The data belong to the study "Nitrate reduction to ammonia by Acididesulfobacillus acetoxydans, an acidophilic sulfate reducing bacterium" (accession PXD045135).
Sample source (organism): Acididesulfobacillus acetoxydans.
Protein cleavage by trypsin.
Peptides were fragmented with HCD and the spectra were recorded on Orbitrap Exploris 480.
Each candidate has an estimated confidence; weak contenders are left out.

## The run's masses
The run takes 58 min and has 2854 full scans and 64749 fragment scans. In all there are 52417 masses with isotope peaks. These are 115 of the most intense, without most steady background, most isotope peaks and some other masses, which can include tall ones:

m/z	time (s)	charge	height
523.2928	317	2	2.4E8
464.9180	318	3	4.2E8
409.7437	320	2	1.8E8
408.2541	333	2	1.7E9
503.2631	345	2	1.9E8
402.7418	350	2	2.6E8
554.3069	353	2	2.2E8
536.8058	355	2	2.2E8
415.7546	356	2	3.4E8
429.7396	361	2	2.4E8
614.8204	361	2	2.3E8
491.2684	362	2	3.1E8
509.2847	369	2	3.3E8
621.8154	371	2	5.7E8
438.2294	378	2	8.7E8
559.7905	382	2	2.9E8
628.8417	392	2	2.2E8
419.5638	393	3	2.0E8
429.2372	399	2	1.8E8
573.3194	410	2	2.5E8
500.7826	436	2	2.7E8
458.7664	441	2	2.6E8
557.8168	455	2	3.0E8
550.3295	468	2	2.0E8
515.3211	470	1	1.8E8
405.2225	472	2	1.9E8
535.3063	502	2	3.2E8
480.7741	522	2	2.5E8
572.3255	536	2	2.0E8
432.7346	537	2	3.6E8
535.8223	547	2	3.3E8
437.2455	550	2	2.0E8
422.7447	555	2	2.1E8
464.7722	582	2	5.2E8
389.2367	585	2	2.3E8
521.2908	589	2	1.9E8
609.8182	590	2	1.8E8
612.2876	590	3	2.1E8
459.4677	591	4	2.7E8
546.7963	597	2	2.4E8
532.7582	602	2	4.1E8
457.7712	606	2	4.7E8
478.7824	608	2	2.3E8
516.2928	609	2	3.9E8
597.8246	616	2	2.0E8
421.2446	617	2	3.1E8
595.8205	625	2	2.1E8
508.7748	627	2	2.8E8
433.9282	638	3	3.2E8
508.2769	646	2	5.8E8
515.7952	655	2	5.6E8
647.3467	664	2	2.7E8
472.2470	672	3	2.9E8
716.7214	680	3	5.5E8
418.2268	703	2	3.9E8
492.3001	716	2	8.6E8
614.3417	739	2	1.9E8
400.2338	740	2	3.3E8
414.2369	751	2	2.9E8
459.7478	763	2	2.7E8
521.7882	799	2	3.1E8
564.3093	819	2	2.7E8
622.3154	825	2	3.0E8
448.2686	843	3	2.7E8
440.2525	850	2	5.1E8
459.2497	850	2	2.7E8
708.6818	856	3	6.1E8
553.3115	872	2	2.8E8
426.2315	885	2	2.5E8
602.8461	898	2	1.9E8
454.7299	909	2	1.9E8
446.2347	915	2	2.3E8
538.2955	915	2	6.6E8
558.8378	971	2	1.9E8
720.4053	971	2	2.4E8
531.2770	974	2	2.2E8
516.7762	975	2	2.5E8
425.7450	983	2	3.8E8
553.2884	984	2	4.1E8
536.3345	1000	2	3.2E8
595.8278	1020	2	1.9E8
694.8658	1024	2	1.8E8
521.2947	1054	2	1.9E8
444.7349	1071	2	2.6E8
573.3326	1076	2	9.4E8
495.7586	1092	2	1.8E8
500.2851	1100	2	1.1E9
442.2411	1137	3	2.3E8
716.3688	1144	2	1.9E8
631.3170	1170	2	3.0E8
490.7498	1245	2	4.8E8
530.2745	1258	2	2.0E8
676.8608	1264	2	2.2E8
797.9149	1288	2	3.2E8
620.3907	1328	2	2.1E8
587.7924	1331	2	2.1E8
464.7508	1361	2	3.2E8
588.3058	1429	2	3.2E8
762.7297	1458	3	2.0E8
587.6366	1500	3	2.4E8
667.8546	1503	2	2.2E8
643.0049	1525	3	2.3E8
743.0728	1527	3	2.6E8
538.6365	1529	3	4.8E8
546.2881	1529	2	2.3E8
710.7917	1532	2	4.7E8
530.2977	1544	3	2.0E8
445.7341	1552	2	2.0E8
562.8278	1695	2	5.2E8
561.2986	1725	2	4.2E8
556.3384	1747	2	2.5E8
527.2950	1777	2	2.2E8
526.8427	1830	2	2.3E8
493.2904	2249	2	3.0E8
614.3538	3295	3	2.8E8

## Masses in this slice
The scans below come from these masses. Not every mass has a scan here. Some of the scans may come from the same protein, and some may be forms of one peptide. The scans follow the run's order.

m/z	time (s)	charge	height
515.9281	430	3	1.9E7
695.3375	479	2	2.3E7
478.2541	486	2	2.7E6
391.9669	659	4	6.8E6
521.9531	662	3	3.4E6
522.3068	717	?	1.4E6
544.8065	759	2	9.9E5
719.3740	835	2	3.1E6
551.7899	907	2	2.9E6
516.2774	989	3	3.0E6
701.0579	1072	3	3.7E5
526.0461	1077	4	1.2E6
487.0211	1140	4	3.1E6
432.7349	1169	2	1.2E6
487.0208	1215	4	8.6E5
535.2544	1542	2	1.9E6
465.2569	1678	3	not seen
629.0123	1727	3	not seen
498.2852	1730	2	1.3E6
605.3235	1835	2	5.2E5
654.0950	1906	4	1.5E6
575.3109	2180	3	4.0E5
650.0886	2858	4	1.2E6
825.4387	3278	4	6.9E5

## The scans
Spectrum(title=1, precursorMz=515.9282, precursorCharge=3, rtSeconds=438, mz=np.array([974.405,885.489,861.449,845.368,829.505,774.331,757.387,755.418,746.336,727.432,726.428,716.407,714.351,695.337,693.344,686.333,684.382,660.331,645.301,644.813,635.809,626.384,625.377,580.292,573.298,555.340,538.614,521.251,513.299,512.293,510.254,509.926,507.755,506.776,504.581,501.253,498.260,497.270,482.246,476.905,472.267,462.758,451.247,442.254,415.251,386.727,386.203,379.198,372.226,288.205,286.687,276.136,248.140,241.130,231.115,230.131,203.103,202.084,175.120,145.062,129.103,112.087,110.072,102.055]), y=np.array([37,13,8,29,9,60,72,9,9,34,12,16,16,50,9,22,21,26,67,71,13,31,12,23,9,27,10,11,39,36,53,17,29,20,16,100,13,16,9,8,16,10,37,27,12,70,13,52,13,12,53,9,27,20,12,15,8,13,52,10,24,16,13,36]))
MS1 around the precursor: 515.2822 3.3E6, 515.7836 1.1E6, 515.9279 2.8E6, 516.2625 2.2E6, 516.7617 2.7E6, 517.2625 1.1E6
Peak labels: 175.12 (y_1 +R), 286.69 (y_4++ +LQR), 386.73 (y_6++ +AE), 451.25 (y_7++ +E), 580.29 (y_9++ +EE), 644.81 (y_10++ +E), 482.25 (y_11+++ +R), 774.33 (b_6), 845.37 (b_7 +A), 974.41 (b_8 +E), 686.33 (b_11++ +LQR), 442.25 (y_3-NH3), 555.34 (y_4-NH3), 684.38 (y_5-NH3), 755.42 (y_6-NH3), 635.81 (y_10-H2O++), 714.35 (y_11-NH3++), 241.13 (b_2-NH3), 746.34 (a_6), 509.93 (precursor-H2O+++), 510.25 (precursor-NH3+++), 102.06 (immonium E), 112.09 (immonium R-NH3)
Match: TREEEEAELQRR, 0.99
Source protein: 4Fe4S-binding SPASM domain protein (DEACI_2036, A0A8S0WGU8)
Likely co-fragmented peptide: SGGTTISHLR (2+), giving 145.06 (b_2), 202.08 (b_3), 288.21 (y_2), 512.29 (y_4), 625.38 (y_5), 726.43 (y_6)

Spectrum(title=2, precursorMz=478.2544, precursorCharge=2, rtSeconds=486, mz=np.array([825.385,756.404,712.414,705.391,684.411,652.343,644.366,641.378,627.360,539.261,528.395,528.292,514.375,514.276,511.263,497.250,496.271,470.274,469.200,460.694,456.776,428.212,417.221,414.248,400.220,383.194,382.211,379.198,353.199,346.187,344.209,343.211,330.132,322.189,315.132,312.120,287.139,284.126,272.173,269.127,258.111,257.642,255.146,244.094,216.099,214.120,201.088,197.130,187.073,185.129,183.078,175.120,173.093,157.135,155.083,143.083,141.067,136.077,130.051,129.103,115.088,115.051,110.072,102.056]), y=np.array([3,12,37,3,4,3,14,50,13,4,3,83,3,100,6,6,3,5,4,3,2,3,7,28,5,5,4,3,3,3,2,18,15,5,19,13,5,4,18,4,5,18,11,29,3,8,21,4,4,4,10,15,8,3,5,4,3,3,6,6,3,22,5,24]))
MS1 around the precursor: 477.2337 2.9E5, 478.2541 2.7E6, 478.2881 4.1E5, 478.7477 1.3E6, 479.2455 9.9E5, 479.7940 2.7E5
Peak labels: 175.12 (y_1 +R), 272.17 (y_2 +P), 343.21 (y_3 +A), 414.25 (y_4 +A), 528.29 (y_5 +N), 641.38 (y_6 +L), 712.41 (y_7 +A), 115.05 (b_2 +GG), 244.09 (b_3 +E), 315.13 (b_4 +A), 428.21 (b_5 +L), 255.15 (y_2-NH3), 511.26 (y_5-NH3), 216.10 (a_3), 287.14 (a_4), 400.22 (a_5), 115.09 (internal AA-CO), 143.08 (internal AA), 157.14 (internal AL-CO), 173.09 (internal EA-CO), 183.08 (internal EA-H2O), 185.13 (internal AL), 187.07 (internal GE), 201.09 (internal EA), 258.11 (internal GEA), 102.06 (immonium E)
Match: GGEALNAAPR, 0.99
Source protein: 4Fe4S-binding SPASM domain protein (DEACI_2036, A0A8S0WGU8)

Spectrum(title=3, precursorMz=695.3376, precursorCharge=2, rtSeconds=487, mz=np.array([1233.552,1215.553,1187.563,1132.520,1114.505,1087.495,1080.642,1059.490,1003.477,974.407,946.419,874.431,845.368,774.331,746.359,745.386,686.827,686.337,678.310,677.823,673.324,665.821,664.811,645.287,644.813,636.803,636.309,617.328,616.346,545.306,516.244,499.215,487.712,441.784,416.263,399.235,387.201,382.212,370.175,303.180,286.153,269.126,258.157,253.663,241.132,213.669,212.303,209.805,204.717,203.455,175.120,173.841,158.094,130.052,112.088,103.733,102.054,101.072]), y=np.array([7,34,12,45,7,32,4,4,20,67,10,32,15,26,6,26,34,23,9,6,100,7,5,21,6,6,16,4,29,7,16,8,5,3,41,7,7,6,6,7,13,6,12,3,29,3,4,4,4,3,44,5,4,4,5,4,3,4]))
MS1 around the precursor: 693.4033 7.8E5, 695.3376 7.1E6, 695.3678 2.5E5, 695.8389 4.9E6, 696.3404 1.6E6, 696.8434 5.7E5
Against scan 1, this peptide measures about 156.10 Da lighter. Recurring here: scan 1's b_6, b_7, b_8 and y_1.
Peak labels: 175.12 (y_1 +R), 303.18 (y_2 +Q), 416.26 (y_3 +L), 545.31 (y_4 +E), 616.35 (y_5 +A), 745.39 (y_6 +E), 874.43 (y_7 +E), 1003.48 (y_8 +E), 1132.52 (y_9 +E), 644.81 (y_10++ +R), 258.16 (b_2 +TR), 387.20 (b_3 +E), 516.24 (b_4 +E), 645.29 (b_5 +E), 774.33 (b_6 +E), 845.37 (b_7 +A), 974.41 (b_8 +E), 487.71 (b_8++), 1087.50 (b_9 +L), 1215.55 (b_10 +Q), 158.09 (y_1-NH3), 286.15 (y_2-NH3), 399.24 (y_3-NH3), 1114.51 (y_9-H2O), 241.13 (b_2-NH3), 370.18 (b_3-NH3), 499.22 (b_4-NH3), 946.42 (a_8), 1187.56 (a_10), 686.34 (precursor-H2O++), 686.83 (precursor-NH3++), 101.07 (immonium Q), 102.05 (immonium E), 112.09 (immonium R-NH3)
Match: TREEEEAELQR, 0.99
Source protein: 4Fe4S-binding SPASM domain protein (DEACI_2036, A0A8S0WGU8)

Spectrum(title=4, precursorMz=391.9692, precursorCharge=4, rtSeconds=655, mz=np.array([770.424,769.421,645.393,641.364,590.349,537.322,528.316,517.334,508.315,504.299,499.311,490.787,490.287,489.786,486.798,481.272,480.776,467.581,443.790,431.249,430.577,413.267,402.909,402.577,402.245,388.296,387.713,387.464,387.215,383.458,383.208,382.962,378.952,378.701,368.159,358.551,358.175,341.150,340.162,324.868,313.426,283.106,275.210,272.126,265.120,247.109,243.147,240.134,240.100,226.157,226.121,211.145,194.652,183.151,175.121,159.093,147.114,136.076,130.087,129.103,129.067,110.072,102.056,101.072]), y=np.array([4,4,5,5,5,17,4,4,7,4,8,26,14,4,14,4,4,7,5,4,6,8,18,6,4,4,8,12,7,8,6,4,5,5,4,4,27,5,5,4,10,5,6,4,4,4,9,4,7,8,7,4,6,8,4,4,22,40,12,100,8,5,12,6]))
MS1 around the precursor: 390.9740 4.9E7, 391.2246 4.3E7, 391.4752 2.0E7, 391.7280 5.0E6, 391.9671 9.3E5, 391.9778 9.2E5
Peak labels: 147.11 (y_1 +K), 275.21 (y_2 +K), 388.30 (y_3 +I), 194.65 (y_3++), 517.33 (y_4 +E), 645.39 (y_5 +Q), 443.79 (y_7++ +KL), 508.32 (y_8++ +E), 129.10 (y_1-H2O), 130.09 (y_1-NH3), 499.31 (y_8-H2O++), 240.10 (b_2-NH3), 368.16 (b_3-H2O), 101.07 (a_1), 358.18 (a_3), 387.22 (precursor-H2O++++), 387.46 (precursor-NH3++++), 102.06 (immonium E), 136.08 (immonium Y), 387.71 (precursor-NH3++++ 13C)
Match: QQEYEKLQEIKK picked at isotope +1, 0.99
Source protein: 4Fe4S-binding SPASM domain protein (DEACI_2036, A0A8S0WGU8)

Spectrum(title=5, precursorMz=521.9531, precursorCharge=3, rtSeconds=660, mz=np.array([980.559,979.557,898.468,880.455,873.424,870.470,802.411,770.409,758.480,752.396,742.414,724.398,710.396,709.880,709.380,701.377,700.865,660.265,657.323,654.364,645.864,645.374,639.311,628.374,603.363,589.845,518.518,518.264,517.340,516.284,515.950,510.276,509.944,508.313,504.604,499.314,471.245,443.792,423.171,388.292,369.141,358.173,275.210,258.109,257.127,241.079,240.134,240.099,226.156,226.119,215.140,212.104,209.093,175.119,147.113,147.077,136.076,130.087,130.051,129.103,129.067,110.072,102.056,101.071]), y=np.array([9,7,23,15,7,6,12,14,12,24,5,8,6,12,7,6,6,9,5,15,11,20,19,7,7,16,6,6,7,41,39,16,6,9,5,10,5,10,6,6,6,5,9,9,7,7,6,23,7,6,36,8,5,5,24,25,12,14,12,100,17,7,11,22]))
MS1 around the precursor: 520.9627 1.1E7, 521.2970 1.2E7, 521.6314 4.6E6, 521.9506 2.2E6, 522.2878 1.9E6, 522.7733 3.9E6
Peak labels: 147.11 (y_1 +K), 275.21 (y_2 +K), 388.29 (y_3 +I), 517.34 (y_4 +E), 758.48 (y_6 +LQ), 443.79 (y_7++ +K), 508.31 (y_8++ +E), 589.85 (y_9++ +Y), 654.36 (y_10++ +E), 257.13 (b_2 +QQ), 709.38 (b_11++), 129.10 (y_1-H2O), 130.09 (y_1-NH3), 628.37 (y_5-NH3), 709.88 (y_11-NH3++), 240.10 (b_2-NH3), 369.14 (b_3-NH3), 660.27 (b_5-H2O), 700.87 (b_11-NH3++), 101.07 (a_1), 358.17 (a_3), 515.95 (precursor-H2O+++), 516.28 (precursor-NH3+++), 102.06 (immonium E), 136.08 (immonium Y)
Match: QQEYEKLQEIKK, 0.99
Source protein: 4Fe4S-binding SPASM domain protein (DEACI_2036, A0A8S0WGU8)

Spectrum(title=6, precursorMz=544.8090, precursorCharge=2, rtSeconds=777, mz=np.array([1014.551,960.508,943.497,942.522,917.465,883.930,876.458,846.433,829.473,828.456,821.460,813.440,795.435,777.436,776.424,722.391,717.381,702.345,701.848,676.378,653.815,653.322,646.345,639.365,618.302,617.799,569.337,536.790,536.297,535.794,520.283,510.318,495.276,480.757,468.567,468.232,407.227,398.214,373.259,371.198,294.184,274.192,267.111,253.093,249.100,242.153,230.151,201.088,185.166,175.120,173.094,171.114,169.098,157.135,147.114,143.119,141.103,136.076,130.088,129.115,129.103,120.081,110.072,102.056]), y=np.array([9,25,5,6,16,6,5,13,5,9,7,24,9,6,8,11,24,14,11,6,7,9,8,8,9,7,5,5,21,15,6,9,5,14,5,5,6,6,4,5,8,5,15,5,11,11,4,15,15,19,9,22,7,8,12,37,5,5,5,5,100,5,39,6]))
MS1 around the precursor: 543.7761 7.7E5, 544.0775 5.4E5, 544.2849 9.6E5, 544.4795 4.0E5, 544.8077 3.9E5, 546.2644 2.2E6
Peak labels: 147.11 (y_1 +K), 294.18 (y_2 +F), 520.28 (y_4 +PE), 676.38 (y_5 +R), 813.44 (y_6 +H), 407.23 (y_6++), 960.51 (y_7 +F), 480.76 (y_7++), 569.34 (b_4), 795.44 (b_6 +PE), 398.21 (b_6++), 129.10 (y_1-H2O), 130.09 (y_1-NH3), 943.50 (y_7-NH3), 777.44 (b_6-H2O), 535.79 (precursor-H2O++), 536.30 (precursor-NH3++), 102.06 (immonium E), 110.07 (immonium H), 120.08 (immonium F), 129.12 (immonium R)
Match: KFHRPEFK, 0.99
Source protein: 4Fe4S-binding SPASM domain protein (DEACI_2036, A0A8S0WGU8)
Likely co-fragmented peptide: TKVLKDHEPEHPAAEEEHEHVVR (5+), giving 175.12 (y_1), 230.15 (b_2), 274.19 (y_2), 373.26 (y_3), 510.32 (y_4), 639.37 (y_5), 776.42 (y_6)

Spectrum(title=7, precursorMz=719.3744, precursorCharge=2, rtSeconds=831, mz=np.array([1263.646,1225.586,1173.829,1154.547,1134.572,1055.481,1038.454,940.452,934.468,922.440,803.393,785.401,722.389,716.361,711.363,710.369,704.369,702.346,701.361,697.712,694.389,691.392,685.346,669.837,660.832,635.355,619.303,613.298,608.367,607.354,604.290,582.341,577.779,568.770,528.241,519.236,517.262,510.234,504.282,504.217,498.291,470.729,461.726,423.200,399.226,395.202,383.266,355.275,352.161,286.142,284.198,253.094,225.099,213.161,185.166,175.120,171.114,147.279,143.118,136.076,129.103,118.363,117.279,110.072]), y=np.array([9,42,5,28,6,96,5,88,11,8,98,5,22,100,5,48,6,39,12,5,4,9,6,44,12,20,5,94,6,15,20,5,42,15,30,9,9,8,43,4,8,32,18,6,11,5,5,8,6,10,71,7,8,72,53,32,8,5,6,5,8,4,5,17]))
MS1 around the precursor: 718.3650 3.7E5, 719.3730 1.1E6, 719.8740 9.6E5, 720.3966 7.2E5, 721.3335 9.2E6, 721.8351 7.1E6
Peak labels: 175.12 (y_1 +R), 504.28 (y_4 +SLE), 619.30 (y_5 +D), 716.36 (y_6 +P), 803.39 (y_7 +S), 940.45 (y_8 +H), 470.73 (y_8++), 1055.48 (y_9 +D), 528.24 (y_9++), 1154.55 (y_10 +V), 577.78 (y_10++), 1225.59 (y_11 +A), 613.30 (y_11++), 669.84 (y_12++ +L), 213.16 (b_2 +VL), 284.20 (b_3 +A), 383.27 (b_4 +V), 498.29 (b_5 +D), 635.36 (b_6 +H), 722.39 (b_7 +S), 934.47 (b_9 +PD), 1134.57 (b_11 +SL), 922.44 (y_8-H2O), 461.73 (y_8-H2O++), 1038.45 (y_9-NH3), 519.24 (y_9-H2O++), 568.77 (y_10-H2O++), 604.29 (y_11-H2O++), 660.83 (y_12-H2O++), 704.37 (b_7-H2O), 185.17 (a_2), 355.28 (a_4), 694.39 (a_7), 710.37 (precursor-H2O++), 143.12 (internal AV-CO), 171.11 (internal AV), 225.10 (internal HS), 253.09 (internal DH), 286.14 (internal AVD), 352.16 (internal VDH), 399.23 (internal LAVD), 423.20 (internal AVDH), 110.07 (immonium H)
Match: VLAVDHSPDSLER, 0.99
Source protein: Prephenate dehydrogenase (DEACI_2592, A0A8S0X5Y1)

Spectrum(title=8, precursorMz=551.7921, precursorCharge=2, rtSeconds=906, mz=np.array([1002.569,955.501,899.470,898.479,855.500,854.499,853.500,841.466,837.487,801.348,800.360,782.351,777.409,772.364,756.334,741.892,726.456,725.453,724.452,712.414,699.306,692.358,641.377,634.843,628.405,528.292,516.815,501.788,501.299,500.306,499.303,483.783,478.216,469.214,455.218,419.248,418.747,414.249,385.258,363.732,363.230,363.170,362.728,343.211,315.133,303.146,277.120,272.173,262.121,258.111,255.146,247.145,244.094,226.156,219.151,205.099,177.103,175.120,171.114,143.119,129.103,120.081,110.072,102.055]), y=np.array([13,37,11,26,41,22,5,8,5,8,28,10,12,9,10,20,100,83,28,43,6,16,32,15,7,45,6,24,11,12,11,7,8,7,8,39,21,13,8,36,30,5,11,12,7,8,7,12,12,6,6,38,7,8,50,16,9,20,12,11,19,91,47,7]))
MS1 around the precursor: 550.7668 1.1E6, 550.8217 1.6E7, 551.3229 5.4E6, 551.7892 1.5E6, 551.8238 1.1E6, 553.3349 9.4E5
Compared with scan 2, this peptide measures about 147.08 Da heavier. Shared peaks include scan 2's y_1, y_2, y_3, y_4, y_5, y_6 and y_7. Shifted by that mass: scan 2's b_2 to 262.12 (b_3 here).
Peak labels: 175.12 (y_1 +R), 272.17 (y_2 +P), 343.21 (y_3 +A), 414.25 (y_4 +A), 528.29 (y_5 +N), 641.38 (y_6 +L), 712.41 (y_7 +A), 898.48 (y_9 +GE), 955.50 (y_10 +G), 205.10 (b_2 +FG), 262.12 (b_3 +G), 255.15 (y_2-NH3), 177.10 (a_2), 244.09 (internal GGE), 258.11 (internal GEA), 315.13 (internal GGEA), 102.06 (immonium E), 120.08 (immonium F)
Match: FGGEALNAAPR, 0.99
Source protein: 4Fe4S-binding SPASM domain protein (DEACI_2036, A0A8S0WGU8)

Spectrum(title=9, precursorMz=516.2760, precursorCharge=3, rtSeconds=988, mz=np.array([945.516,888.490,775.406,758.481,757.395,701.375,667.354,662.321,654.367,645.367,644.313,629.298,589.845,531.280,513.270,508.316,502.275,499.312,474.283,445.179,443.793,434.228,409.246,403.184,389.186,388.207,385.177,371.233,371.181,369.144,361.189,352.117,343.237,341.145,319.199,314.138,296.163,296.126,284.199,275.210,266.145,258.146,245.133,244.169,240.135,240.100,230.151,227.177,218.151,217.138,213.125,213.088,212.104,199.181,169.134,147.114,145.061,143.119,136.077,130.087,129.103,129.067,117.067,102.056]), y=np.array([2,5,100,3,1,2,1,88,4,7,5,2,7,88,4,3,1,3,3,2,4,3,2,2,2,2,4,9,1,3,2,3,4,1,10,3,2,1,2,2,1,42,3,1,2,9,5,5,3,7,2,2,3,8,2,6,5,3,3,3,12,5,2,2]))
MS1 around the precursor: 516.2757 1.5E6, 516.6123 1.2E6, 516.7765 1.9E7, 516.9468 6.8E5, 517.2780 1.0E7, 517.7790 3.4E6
Compared with scan 5, this peptide measures about 17.03 Da lighter. Recurring here: scan 5's y_1, y_2, y_6, y_7++, y_8++, y_9++ and y_10++. Shifted by that mass: scan 5's b_2 to 240.10.
Peak labels: 147.11 (y_1 +K), 275.21 (y_2 +K), 758.48 (y_6), 443.79 (y_7++ +K), 508.32 (y_8++ +E), 589.85 (y_9++ +Y), 654.37 (y_10++ +E), 240.10 (b_2 +(pyro)-QQ), 369.14 (b_3 +E), 129.10 (y_1-H2O), 130.09 (y_1-NH3), 371.23 (y_6-NH3++), 499.31 (y_8-H2O++), 645.37 (y_10-H2O++), 352.12 (b_3-NH3), 212.10 (a_2), 341.15 (a_3), 102.06 (immonium E), 136.08 (immonium Y)
Match: (pyro)-QQEYEKLQEIKK, 0.90
Source protein: 4Fe4S-binding SPASM domain protein (DEACI_2036, A0A8S0WGU8)
Likely co-fragmented peptide: SGIIMPDTAK (2+), giving 145.06 (b_2), 218.15 (y_2), 258.15 (b_3), 319.20 (y_3), 434.23 (y_4), 502.28 (b_5), 531.28 (y_5), 662.32 (y_6), 775.41 (y_7), 888.49 (y_8), 945.52 (y_9)

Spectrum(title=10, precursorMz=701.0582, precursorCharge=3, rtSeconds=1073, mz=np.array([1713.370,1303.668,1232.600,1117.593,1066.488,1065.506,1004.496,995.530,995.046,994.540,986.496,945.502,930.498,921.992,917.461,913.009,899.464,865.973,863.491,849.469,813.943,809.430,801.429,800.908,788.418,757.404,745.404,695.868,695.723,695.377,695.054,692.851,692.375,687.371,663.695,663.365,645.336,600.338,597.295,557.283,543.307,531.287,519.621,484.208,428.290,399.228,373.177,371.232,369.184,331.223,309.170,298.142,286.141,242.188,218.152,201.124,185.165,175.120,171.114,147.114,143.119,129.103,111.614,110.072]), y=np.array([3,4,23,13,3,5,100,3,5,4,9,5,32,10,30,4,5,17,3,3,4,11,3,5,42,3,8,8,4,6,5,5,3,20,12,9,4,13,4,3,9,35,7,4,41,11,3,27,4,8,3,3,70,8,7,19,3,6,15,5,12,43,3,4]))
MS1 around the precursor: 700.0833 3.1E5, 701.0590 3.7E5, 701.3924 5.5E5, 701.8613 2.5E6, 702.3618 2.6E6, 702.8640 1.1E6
Peak labels: 175.12 (y_1 +R), 331.22 (y_2 +R), 531.29 (y_9++), 695.87 (y_12++ +TLD), 745.40 (y_13++ +V), 809.43 (y_14++ +Q), 865.97 (y_15++ +I), 930.50 (y_16++ +E), 994.54 (y_17++ +K), 663.37 (y_17+++), 242.19 (b_2 +IK), 371.23 (b_3 +E), 921.99 (y_16-NH3++), 695.05 (precursor-H2O+++), 695.38 (precursor-NH3+++), 110.07 (immonium H), 663.70 (y_17+++ 13C), 995.05 (y_17++ 13C)
Match: IKEIQVTLDGPQPVHDRR, 0.99
Source protein: 4Fe4S-binding SPASM domain protein (DEACI_2036, A0A8S0WGU8)
Likely co-fragmented peptide: VADISETSGDPLAK (2+), giving 147.11 (y_1), 171.11 (b_2), 218.15 (y_2), 286.14 (b_3), 399.23 (b_4), 428.29 (y_4), 600.34 (y_6), 687.37 (y_7), 788.42 (y_8), 917.46 (y_9), 1004.50 (y_10)

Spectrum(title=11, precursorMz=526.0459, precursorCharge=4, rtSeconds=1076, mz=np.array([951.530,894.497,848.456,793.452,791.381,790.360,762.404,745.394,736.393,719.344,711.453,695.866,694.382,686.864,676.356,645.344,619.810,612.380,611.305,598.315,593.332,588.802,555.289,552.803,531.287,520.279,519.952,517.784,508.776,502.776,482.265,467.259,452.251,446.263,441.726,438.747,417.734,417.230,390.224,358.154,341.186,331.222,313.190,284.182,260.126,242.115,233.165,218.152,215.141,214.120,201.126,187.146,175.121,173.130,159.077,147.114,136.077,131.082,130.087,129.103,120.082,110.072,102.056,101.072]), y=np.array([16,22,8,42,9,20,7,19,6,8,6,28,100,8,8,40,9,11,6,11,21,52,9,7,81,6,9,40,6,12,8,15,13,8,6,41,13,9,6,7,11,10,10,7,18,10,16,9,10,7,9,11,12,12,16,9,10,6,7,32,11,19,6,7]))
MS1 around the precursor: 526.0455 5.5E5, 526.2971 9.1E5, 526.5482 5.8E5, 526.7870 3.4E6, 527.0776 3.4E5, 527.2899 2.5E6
Same neutral mass as scan 10, at another charge and at about the same time. Shared peaks include that scan's y_1, y_2, y_9++, y_12++ and y_13++.
Peak labels: 175.12 (y_1 +R), 331.22 (y_2 +R), 390.22 (y_6++), 502.78 (y_8++ +PQ), 531.29 (y_9++ +G), 588.80 (y_10++ +D), 645.34 (y_11++ +L), 695.87 (y_12++ +T), 745.39 (y_13++ +V), 612.38 (b_5), 711.45 (b_6 +V), 762.40 (y_6-NH3), 686.86 (y_12-H2O++), 736.39 (y_13-H2O++), 101.07 (immonium Q), 102.06 (immonium E), 110.07 (immonium H)
Match: IKEIQVTLDGPQPVHDRR, 0.98
Source protein: 4Fe4S-binding SPASM domain protein (DEACI_2036, A0A8S0WGU8)
Likely co-fragmented peptide: TGTVTFEVAK (2+), giving 147.11 (y_1), 159.08 (b_2), 218.15 (y_2), 260.13 (b_3), 446.26 (y_4), 593.33 (y_5), 694.38 (y_6), 793.45 (y_7), 894.50 (y_8)

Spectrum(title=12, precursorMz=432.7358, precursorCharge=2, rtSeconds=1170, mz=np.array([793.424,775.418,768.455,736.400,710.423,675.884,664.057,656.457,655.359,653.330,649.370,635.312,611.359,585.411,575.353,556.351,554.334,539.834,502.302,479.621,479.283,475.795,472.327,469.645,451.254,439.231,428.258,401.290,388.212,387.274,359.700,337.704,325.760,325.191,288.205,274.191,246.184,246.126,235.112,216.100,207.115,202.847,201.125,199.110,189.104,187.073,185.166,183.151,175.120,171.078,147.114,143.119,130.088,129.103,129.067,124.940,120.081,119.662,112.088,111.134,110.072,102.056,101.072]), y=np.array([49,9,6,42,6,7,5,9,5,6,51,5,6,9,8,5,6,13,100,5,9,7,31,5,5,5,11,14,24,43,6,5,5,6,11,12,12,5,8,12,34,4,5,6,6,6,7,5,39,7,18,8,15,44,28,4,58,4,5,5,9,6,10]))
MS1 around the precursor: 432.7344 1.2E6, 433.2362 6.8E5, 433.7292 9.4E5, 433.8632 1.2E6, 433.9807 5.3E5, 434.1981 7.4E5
Peak labels: 175.12 (y_1 +R), 274.19 (y_2 +V), 387.27 (y_3 +L), 502.30 (y_4 +D), 649.37 (y_5 +F), 325.19 (y_5++), 736.40 (y_6 +S), 793.42 (y_7 +G), 129.07 (b_2 +AG), 216.10 (b_3 +S), 359.70 (y_6-H2O++), 775.42 (y_7-H2O), 388.21 (y_7-H2O++), 101.07 (a_2), 112.09 (immonium R-NH3), 120.08 (immonium F)
Match: AGSFDLVR, 0.99
Source protein: 4Fe4S-binding SPASM domain protein (DEACI_2036, A0A8S0WGU8)

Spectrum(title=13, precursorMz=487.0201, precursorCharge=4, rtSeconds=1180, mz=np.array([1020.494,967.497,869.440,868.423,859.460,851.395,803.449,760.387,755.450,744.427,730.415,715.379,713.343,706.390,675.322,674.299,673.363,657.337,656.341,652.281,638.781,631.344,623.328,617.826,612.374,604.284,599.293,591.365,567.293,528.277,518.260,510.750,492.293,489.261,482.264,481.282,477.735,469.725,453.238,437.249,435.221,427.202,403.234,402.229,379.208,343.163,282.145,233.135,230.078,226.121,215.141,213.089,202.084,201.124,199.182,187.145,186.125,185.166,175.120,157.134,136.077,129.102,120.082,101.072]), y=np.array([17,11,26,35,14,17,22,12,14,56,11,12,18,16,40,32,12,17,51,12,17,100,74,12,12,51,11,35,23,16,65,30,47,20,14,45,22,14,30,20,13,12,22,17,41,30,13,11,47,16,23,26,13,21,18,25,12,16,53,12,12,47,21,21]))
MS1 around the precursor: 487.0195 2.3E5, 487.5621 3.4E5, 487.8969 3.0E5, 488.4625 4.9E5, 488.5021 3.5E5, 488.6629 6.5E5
Against scan 10, the neutral mass is about 156.10 Da lighter. Shared peaks include scan 10's y_1. Moved by the same mass, divided by the ion's charge: that scan's y_9++ to 453.24 (y_8++ here), y_12++ to 617.83 (y_11++ here).
Peak labels: 175.12 (y_1 +R), 427.20 (y_3 +HD), 623.33 (y_5 +PV), 453.24 (y_8++ +GPQ), 1020.49 (y_9 +D), 510.75 (y_9++), 567.29 (y_10++ +L), 617.83 (y_11++ +T), 612.37 (b_5), 101.07 (immonium Q)
Match: IKEIQVTLDGPQPVHDR, 0.90
Source protein: 4Fe4S-binding SPASM domain protein (DEACI_2036, A0A8S0WGU8)
Likely co-fragmented peptide: IREEQPDVIGFR (3+), giving 492.29 (y_4), 591.37 (y_5), 656.34 (b_5), 706.39 (y_6), 803.45 (y_7), 868.42 (b_7), 967.50 (b_8)

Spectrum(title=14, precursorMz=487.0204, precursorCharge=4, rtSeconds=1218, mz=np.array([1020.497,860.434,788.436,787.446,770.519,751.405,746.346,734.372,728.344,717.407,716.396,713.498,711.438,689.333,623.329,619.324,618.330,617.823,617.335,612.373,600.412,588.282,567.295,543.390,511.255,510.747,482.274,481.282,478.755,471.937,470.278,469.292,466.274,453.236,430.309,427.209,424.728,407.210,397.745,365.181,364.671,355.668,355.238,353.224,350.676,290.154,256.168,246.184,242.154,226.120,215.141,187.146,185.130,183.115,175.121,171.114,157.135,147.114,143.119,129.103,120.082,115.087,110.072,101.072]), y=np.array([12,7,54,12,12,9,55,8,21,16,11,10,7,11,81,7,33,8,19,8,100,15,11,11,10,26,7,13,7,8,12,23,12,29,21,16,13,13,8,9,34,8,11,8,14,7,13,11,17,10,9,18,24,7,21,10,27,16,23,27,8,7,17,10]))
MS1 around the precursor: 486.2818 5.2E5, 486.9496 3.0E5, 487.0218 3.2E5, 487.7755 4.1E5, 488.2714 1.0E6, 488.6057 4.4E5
Same precursor as scan 13. The peaks in common include that scan's y_1, y_3, y_5, y_8++, y_9, y_9++, y_10++ and y_11++.
Peak labels: 175.12 (y_1 +R), 290.15 (y_2 +D), 427.21 (y_3 +H), 623.33 (y_5 +PV), 751.41 (y_6 +Q), 424.73 (y_7++ +P), 453.24 (y_8++ +G), 1020.50 (y_9 +D), 510.75 (y_9++), 567.30 (y_10++ +L), 617.82 (y_11++ +T), 612.37 (b_5), 711.44 (b_6 +V), 734.37 (y_6-NH3), 353.22 (b_3-H2O), 397.75 (b_7-H2O++), 101.07 (immonium Q), 110.07 (immonium H)
Match: IKEIQVTLDGPQPVHDR, 0.99
Source protein: 4Fe4S-binding SPASM domain protein (DEACI_2036, A0A8S0WGU8)
Likely co-fragmented peptide: ALAVAELER (2+), giving 185.13 (b_2), 256.17 (b_3), 355.24 (b_4), 617.34 (y_5), 716.40 (y_6)

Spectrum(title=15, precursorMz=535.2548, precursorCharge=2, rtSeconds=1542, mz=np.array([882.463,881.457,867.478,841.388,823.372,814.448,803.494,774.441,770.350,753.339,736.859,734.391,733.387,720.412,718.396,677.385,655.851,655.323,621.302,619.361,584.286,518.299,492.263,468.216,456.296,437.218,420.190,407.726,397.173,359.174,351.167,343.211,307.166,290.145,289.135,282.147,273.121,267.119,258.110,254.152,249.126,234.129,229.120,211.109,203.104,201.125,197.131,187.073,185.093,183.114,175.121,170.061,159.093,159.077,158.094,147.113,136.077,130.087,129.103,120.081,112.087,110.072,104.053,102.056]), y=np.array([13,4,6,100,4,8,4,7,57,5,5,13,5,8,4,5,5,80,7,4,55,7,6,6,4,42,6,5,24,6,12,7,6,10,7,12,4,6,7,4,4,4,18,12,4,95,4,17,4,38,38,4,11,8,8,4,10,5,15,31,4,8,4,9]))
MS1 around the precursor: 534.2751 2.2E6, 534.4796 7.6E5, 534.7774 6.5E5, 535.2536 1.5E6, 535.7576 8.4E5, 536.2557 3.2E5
Peak labels: 175.12 (y_1 +R), 290.15 (y_2 +D), 437.22 (y_3 +F), 584.29 (y_4 +F), 655.32 (y_5 +A), 770.35 (y_6 +D), 841.39 (y_7 +A), 229.12 (b_2 +EV), 158.09 (y_1-NH3), 273.12 (y_2-NH3), 420.19 (y_3-NH3), 823.37 (y_7-H2O), 211.11 (b_2-H2O), 282.15 (b_3-H2O), 397.17 (b_4-H2O), 468.22 (b_5-H2O), 102.06 (a_1), 201.13 (a_2), 159.08 (internal AD-CO), 187.07 (internal AD), 258.11 (internal ADA), 112.09 (immonium R-NH3), 120.08 (immonium F)
Match: EVADAFFDR, 0.99
Source protein: 4Fe4S-binding SPASM domain protein (DEACI_2036, A0A8S0WGU8)

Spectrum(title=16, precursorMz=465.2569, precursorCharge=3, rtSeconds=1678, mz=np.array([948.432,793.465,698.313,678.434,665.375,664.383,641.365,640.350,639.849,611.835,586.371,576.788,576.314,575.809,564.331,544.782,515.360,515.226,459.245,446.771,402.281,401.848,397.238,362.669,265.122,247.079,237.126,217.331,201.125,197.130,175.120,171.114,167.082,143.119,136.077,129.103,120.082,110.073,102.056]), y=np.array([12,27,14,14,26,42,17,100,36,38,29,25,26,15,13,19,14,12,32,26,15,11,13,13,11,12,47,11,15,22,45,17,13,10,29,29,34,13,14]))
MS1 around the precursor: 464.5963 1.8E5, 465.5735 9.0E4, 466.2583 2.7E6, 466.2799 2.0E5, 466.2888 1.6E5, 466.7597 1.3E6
Peak labels: 175.12 (y_1 +R), 402.28 (y_3 +VK), 515.36 (y_4 +I), 678.43 (y_5 +Y), 793.47 (y_6 +D), 397.24 (y_6++), 446.77 (y_7++ +V), 698.31 (b_6-H2O), 459.25 (precursor-H2O+++), 102.06 (immonium E), 136.08 (immonium Y)
Match: QMEIVDYIVKR, 0.99
Source protein: 4Fe4S-binding SPASM domain protein (DEACI_2036, A0A8S0WGU8)

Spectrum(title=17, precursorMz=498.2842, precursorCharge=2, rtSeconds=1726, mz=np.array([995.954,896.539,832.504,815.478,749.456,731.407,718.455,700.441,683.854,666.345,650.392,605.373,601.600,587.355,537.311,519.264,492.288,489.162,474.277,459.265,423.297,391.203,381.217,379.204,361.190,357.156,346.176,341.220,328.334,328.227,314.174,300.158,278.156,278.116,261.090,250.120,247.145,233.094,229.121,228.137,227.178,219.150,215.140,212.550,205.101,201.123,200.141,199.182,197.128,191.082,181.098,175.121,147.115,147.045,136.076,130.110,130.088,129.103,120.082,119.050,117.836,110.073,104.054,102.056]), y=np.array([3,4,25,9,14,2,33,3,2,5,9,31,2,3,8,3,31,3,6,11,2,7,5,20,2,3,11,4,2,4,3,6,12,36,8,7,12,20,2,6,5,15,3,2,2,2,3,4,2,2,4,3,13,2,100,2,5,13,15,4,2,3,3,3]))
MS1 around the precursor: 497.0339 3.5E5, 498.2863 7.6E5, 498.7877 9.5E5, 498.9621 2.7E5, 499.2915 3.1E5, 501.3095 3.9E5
Peak labels: 147.12 (y_1 +K), 278.16 (y_2 +M), 379.20 (y_3 +T), 492.29 (y_4 +L), 605.37 (y_5 +L), 718.46 (y_6 +L), 832.50 (y_7 +N), 278.12 (b_2 +YN), 391.20 (b_3 +L), 129.10 (y_1-H2O), 130.09 (y_1-NH3), 361.19 (y_3-H2O), 474.28 (y_4-H2O), 700.44 (y_6-H2O), 815.48 (y_7-NH3), 261.09 (b_2-NH3), 250.12 (a_2), 197.13 (internal LT-H2O), 199.18 (internal LL-CO), 200.14 (internal NL-CO), 215.14 (internal LT), 227.18 (internal LL), 228.14 (internal NL), 328.23 (internal LLT), 341.22 (internal NLL), 459.27 (internal LLTM), 104.05 (immonium M), 136.08 (immonium Y)
Match: YNLLLTMK, 0.99
Source protein: 4Fe4S-binding SPASM domain protein (DEACI_2036, A0A8S0WGU8)

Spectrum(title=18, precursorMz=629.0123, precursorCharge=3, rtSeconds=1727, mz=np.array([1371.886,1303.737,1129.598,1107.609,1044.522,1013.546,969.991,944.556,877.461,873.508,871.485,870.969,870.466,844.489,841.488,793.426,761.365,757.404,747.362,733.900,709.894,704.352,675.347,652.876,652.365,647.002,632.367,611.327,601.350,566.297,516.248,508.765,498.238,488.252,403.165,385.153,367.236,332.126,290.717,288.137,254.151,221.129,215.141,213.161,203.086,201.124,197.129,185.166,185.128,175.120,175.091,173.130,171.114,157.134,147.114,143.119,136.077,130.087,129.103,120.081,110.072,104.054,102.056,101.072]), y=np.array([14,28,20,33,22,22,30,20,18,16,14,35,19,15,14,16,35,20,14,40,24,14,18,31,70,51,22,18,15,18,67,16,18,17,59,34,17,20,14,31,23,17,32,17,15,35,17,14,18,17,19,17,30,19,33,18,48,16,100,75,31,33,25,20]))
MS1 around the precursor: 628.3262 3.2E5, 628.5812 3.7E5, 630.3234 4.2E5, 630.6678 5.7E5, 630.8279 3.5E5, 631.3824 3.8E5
Peak labels: 147.11 (y_1 +K), 632.37 (y_5), 873.51 (y_7 +LQ), 944.56 (y_8 +A), 1107.61 (y_9 +Y), 1303.74 (y_11 +PV), 652.37 (y_11++), 733.90 (y_12++ +Y), 171.11 (b_2 +LG), 129.10 (y_1-H2O), 130.09 (y_1-NH3), 877.46 (y_15-H2O++), 254.15 (b_3-H2O), 143.12 (a_2), 101.07 (immonium Q), 102.06 (immonium E), 120.08 (immonium F), 136.08 (immonium Y)
Match: LGTFYPVYALQEKEVK, 0.99
Source protein: 4Fe4S-binding SPASM domain protein (DEACI_2036, A0A8S0WGU8)

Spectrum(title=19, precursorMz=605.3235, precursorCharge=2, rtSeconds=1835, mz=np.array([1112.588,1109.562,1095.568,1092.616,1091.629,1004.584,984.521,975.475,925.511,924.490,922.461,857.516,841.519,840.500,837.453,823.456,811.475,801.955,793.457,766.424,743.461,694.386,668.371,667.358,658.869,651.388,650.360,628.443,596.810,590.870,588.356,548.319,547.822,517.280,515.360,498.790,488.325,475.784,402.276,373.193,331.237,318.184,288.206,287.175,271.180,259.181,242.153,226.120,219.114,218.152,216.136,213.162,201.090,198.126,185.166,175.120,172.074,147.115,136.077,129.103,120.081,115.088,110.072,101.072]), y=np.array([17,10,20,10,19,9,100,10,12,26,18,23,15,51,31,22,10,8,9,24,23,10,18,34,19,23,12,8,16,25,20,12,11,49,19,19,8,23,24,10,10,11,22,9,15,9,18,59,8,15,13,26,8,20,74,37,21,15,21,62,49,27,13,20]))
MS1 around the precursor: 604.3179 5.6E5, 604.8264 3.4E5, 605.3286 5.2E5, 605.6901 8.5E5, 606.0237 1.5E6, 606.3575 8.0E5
Peak labels: 175.12 (y_1 +R), 488.33 (y_4 +LLS), 651.39 (y_5 +Y), 766.42 (y_6 +D), 837.45 (y_7 +A), 984.52 (y_8 +F), 1112.59 (y_9 +Q), 226.12 (b_2 +PQ), 373.19 (b_3 +F), 1095.57 (y_9-NH3), 198.13 (a_2), 596.81 (precursor-NH3++), 101.07 (immonium Q), 120.08 (immonium F), 136.08 (immonium Y)
Match: PQFADYLLSR, 0.98
Source protein: 4Fe4S-binding SPASM domain protein (DEACI_2036, A0A8S0WGU8)

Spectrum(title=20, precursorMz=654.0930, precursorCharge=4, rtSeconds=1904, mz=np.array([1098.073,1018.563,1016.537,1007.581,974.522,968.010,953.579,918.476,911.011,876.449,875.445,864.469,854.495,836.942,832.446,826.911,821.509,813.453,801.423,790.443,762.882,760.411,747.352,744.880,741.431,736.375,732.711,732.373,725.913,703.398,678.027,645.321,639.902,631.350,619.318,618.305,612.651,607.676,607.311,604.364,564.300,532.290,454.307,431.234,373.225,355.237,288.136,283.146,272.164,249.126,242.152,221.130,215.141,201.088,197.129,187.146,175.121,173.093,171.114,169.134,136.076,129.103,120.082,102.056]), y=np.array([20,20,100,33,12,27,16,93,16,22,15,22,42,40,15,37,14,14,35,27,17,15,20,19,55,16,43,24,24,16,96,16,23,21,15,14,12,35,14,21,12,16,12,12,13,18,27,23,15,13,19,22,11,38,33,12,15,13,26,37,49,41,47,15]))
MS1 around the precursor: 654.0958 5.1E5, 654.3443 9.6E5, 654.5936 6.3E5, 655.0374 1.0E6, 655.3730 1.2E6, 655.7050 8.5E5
Compared with scan 18, this peptide measures about 728.33 Da heavier. The peaks in common include that scan's b_2. Moved by the same mass, divided by the ion's charge: scan 18's y_1 to 875.45 (y_6 here), y_11++ to 1016.54 (y_16++ here), y_12++ to 1098.07 (y_17++ here).
Peak labels: 175.12 (y_1 +R), 618.31 (y_4 +WQE), 747.35 (y_5 +E), 875.45 (y_6 +K), 974.52 (y_7 +V), 744.88 (y_11++), 801.42 (y_12++ +L), 836.94 (y_13++ +A), 918.48 (y_14++ +Y), 612.65 (y_14+++), 968.01 (y_15++ +V), 1016.54 (y_16++ +P), 678.03 (y_16+++), 1098.07 (y_17++ +Y), 732.37 (y_17+++), 171.11 (b_2 +LG), 272.16 (b_3 +T), 736.38 (y_11-NH3++), 760.41 (b_7-H2O), 169.13 (internal PV-CO), 197.13 (internal PV), 221.13 (internal TF-CO), 242.15 (internal LQ), 249.13 (internal TF), 431.23 (internal PVYA), 102.06 (immonium E), 120.08 (immonium F), 136.08 (immonium Y), 732.71 (y_17+++ 13C)
Match: LGTFYPVYALQEKEVKEWQER, 0.99
Source protein: 4Fe4S-binding SPASM domain protein (DEACI_2036, A0A8S0WGU8)

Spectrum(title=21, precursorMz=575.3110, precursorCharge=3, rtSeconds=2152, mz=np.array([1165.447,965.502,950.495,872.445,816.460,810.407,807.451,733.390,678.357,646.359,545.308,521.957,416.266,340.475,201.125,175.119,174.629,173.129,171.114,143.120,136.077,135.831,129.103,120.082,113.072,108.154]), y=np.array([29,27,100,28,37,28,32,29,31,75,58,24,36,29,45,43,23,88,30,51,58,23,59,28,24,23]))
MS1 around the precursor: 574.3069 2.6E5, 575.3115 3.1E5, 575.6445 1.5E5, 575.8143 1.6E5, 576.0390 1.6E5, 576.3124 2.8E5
Peak labels: 175.12 (y_1 +R), 416.27 (y_4 +AIG), 545.31 (y_5 +E), 646.36 (y_6 +T), 816.46 (y_8 +GL), 678.36 (b_6), 965.50 (b_9 +MVG), 136.08 (immonium Y)
Match: GTYDKIMVGLTEAIGR, 0.90
Source protein: 4Fe4S-binding SPASM domain protein (DEACI_2036, A0A8S0WGU8)

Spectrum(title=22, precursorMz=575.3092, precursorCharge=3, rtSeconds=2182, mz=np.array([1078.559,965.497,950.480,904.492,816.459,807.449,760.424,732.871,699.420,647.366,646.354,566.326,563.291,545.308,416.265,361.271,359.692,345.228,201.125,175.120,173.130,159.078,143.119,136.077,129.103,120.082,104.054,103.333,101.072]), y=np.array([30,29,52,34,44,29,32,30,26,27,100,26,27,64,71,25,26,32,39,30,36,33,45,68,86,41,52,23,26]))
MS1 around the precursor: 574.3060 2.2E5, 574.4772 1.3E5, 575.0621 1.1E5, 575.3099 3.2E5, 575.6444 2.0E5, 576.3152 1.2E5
The same precursor as scan 21 and at about the same time. Recurring here: that scan's y_1, y_4, y_5, y_6 and y_8.
Peak labels: 175.12 (y_1 +R), 345.23 (y_3 +IG), 416.27 (y_4 +A), 545.31 (y_5 +E), 646.35 (y_6 +T), 816.46 (y_8 +GL), 159.08 (b_2 +GT), 1078.56 (b_10), 104.05 (immonium M), 136.08 (immonium Y)
Match: GTYDKIMVGLTEAIGR, 0.90
Source protein: 4Fe4S-binding SPASM domain protein (DEACI_2036, A0A8S0WGU8)

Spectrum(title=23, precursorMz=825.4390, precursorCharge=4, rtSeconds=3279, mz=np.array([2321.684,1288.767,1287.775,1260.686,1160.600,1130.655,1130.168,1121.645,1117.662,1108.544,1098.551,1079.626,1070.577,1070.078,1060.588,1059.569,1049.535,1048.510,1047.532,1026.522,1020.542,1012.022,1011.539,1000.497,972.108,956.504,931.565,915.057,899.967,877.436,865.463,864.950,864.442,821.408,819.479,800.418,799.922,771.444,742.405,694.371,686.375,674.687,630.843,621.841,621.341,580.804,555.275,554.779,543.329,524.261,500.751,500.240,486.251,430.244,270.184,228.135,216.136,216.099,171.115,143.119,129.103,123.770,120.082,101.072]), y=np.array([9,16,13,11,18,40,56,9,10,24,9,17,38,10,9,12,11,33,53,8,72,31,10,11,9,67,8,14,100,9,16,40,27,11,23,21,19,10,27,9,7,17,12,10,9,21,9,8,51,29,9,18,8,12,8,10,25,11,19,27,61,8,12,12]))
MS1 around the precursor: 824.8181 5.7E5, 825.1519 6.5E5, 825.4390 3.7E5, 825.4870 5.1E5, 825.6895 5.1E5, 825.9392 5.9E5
Peak labels: 430.24 (y_4), 543.33 (y_5 +L), 771.44 (y_7 +LD), 621.34 (y_11++), 742.41 (y_13++ +LE), 799.92 (y_14++ +D), 864.44 (y_15++ +E), 899.97 (y_16++ +A), 956.50 (y_17++ +L), 1020.54 (y_18++ +Q), 1070.08 (y_19++ +V), 171.12 (b_2 +AV), 270.18 (b_3 +V), 1047.53 (b_10), 524.26 (b_10++), 1160.60 (b_11 +L), 580.80 (b_11++), 694.37 (b_13++ +VQ), 1011.54 (y_18-H2O++), 1012.02 (y_18-NH3++), 143.12 (a_2), 216.14 (internal KS), 228.14 (internal VQ), 101.07 (immonium Q), 120.08 (immonium F), 621.84 (y_11++ 13C), 800.42 (y_14++ 13C), 864.95 (y_15++ 13C)
Match: AVVDKSNFADLVQLAEDLEARGWLDLPASR, 0.90
Source protein: 4Fe4S-binding SPASM domain protein (DEACI_2036, A0A8S0WGU8)

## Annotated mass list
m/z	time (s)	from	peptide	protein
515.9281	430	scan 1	TREEEEAELQRR	4Fe4S-binding SPASM domain protein (A0A8S0WGU8)
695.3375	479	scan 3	TREEEEAELQR	4Fe4S-binding SPASM domain protein (A0A8S0WGU8)
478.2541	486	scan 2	GGEALNAAPR	4Fe4S-binding SPASM domain protein (A0A8S0WGU8)
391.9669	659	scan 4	QQEYEKLQEIKK picked at isotope +1	4Fe4S-binding SPASM domain protein (A0A8S0WGU8)
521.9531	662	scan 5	QQEYEKLQEIKK	4Fe4S-binding SPASM domain protein (A0A8S0WGU8)
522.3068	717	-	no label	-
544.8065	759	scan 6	KFHRPEFK	4Fe4S-binding SPASM domain protein (A0A8S0WGU8)
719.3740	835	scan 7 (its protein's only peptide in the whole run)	VLAVDHSPDSLER	Prephenate dehydrogenase (A0A8S0X5Y1) (rests on one peptide)
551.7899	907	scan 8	FGGEALNAAPR	4Fe4S-binding SPASM domain protein (A0A8S0WGU8)
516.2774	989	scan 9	(pyro)-QQEYEKLQEIKK	4Fe4S-binding SPASM domain protein (A0A8S0WGU8)
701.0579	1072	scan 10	IKEIQVTLDGPQPVHDRR	4Fe4S-binding SPASM domain protein (A0A8S0WGU8)
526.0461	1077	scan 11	IKEIQVTLDGPQPVHDRR	4Fe4S-binding SPASM domain protein (A0A8S0WGU8)
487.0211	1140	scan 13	IKEIQVTLDGPQPVHDR	4Fe4S-binding SPASM domain protein (A0A8S0WGU8)
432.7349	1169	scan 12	AGSFDLVR	4Fe4S-binding SPASM domain protein (A0A8S0WGU8)
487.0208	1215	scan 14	IKEIQVTLDGPQPVHDR	4Fe4S-binding SPASM domain protein (A0A8S0WGU8)
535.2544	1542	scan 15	EVADAFFDR	4Fe4S-binding SPASM domain protein (A0A8S0WGU8)
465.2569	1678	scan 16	QMEIVDYIVKR	4Fe4S-binding SPASM domain protein (A0A8S0WGU8)
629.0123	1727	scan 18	LGTFYPVYALQEKEVK	4Fe4S-binding SPASM domain protein (A0A8S0WGU8)
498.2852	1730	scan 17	YNLLLTMK	4Fe4S-binding SPASM domain protein (A0A8S0WGU8)
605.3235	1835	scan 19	PQFADYLLSR	4Fe4S-binding SPASM domain protein (A0A8S0WGU8)
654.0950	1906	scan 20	LGTFYPVYALQEKEVKEWQER	4Fe4S-binding SPASM domain protein (A0A8S0WGU8)
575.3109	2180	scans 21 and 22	GTYDKIMVGLTEAIGR	4Fe4S-binding SPASM domain protein (A0A8S0WGU8)
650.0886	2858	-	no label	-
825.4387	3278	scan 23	AVVDKSNFADLVQLAEDLEARGWLDLPASR	4Fe4S-binding SPASM domain protein (A0A8S0WGU8)

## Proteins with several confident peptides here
- Scans 1, 2, 3, 4, 5, 6, 8, 9, 10, 11, 12, 13, 14, 15, 16, 17, 18, 19, 20, 21, 22 and 23: 17 peptides of 4Fe4S-binding SPASM domain protein (DEACI_2036, A0A8S0WGU8). These scans cover residues 6-13, 27-46, 53-62, 68-79, 124-132, 147-168, 197-214, 222-237, 245-274, 317-324 and 372-392 of its 452 residues.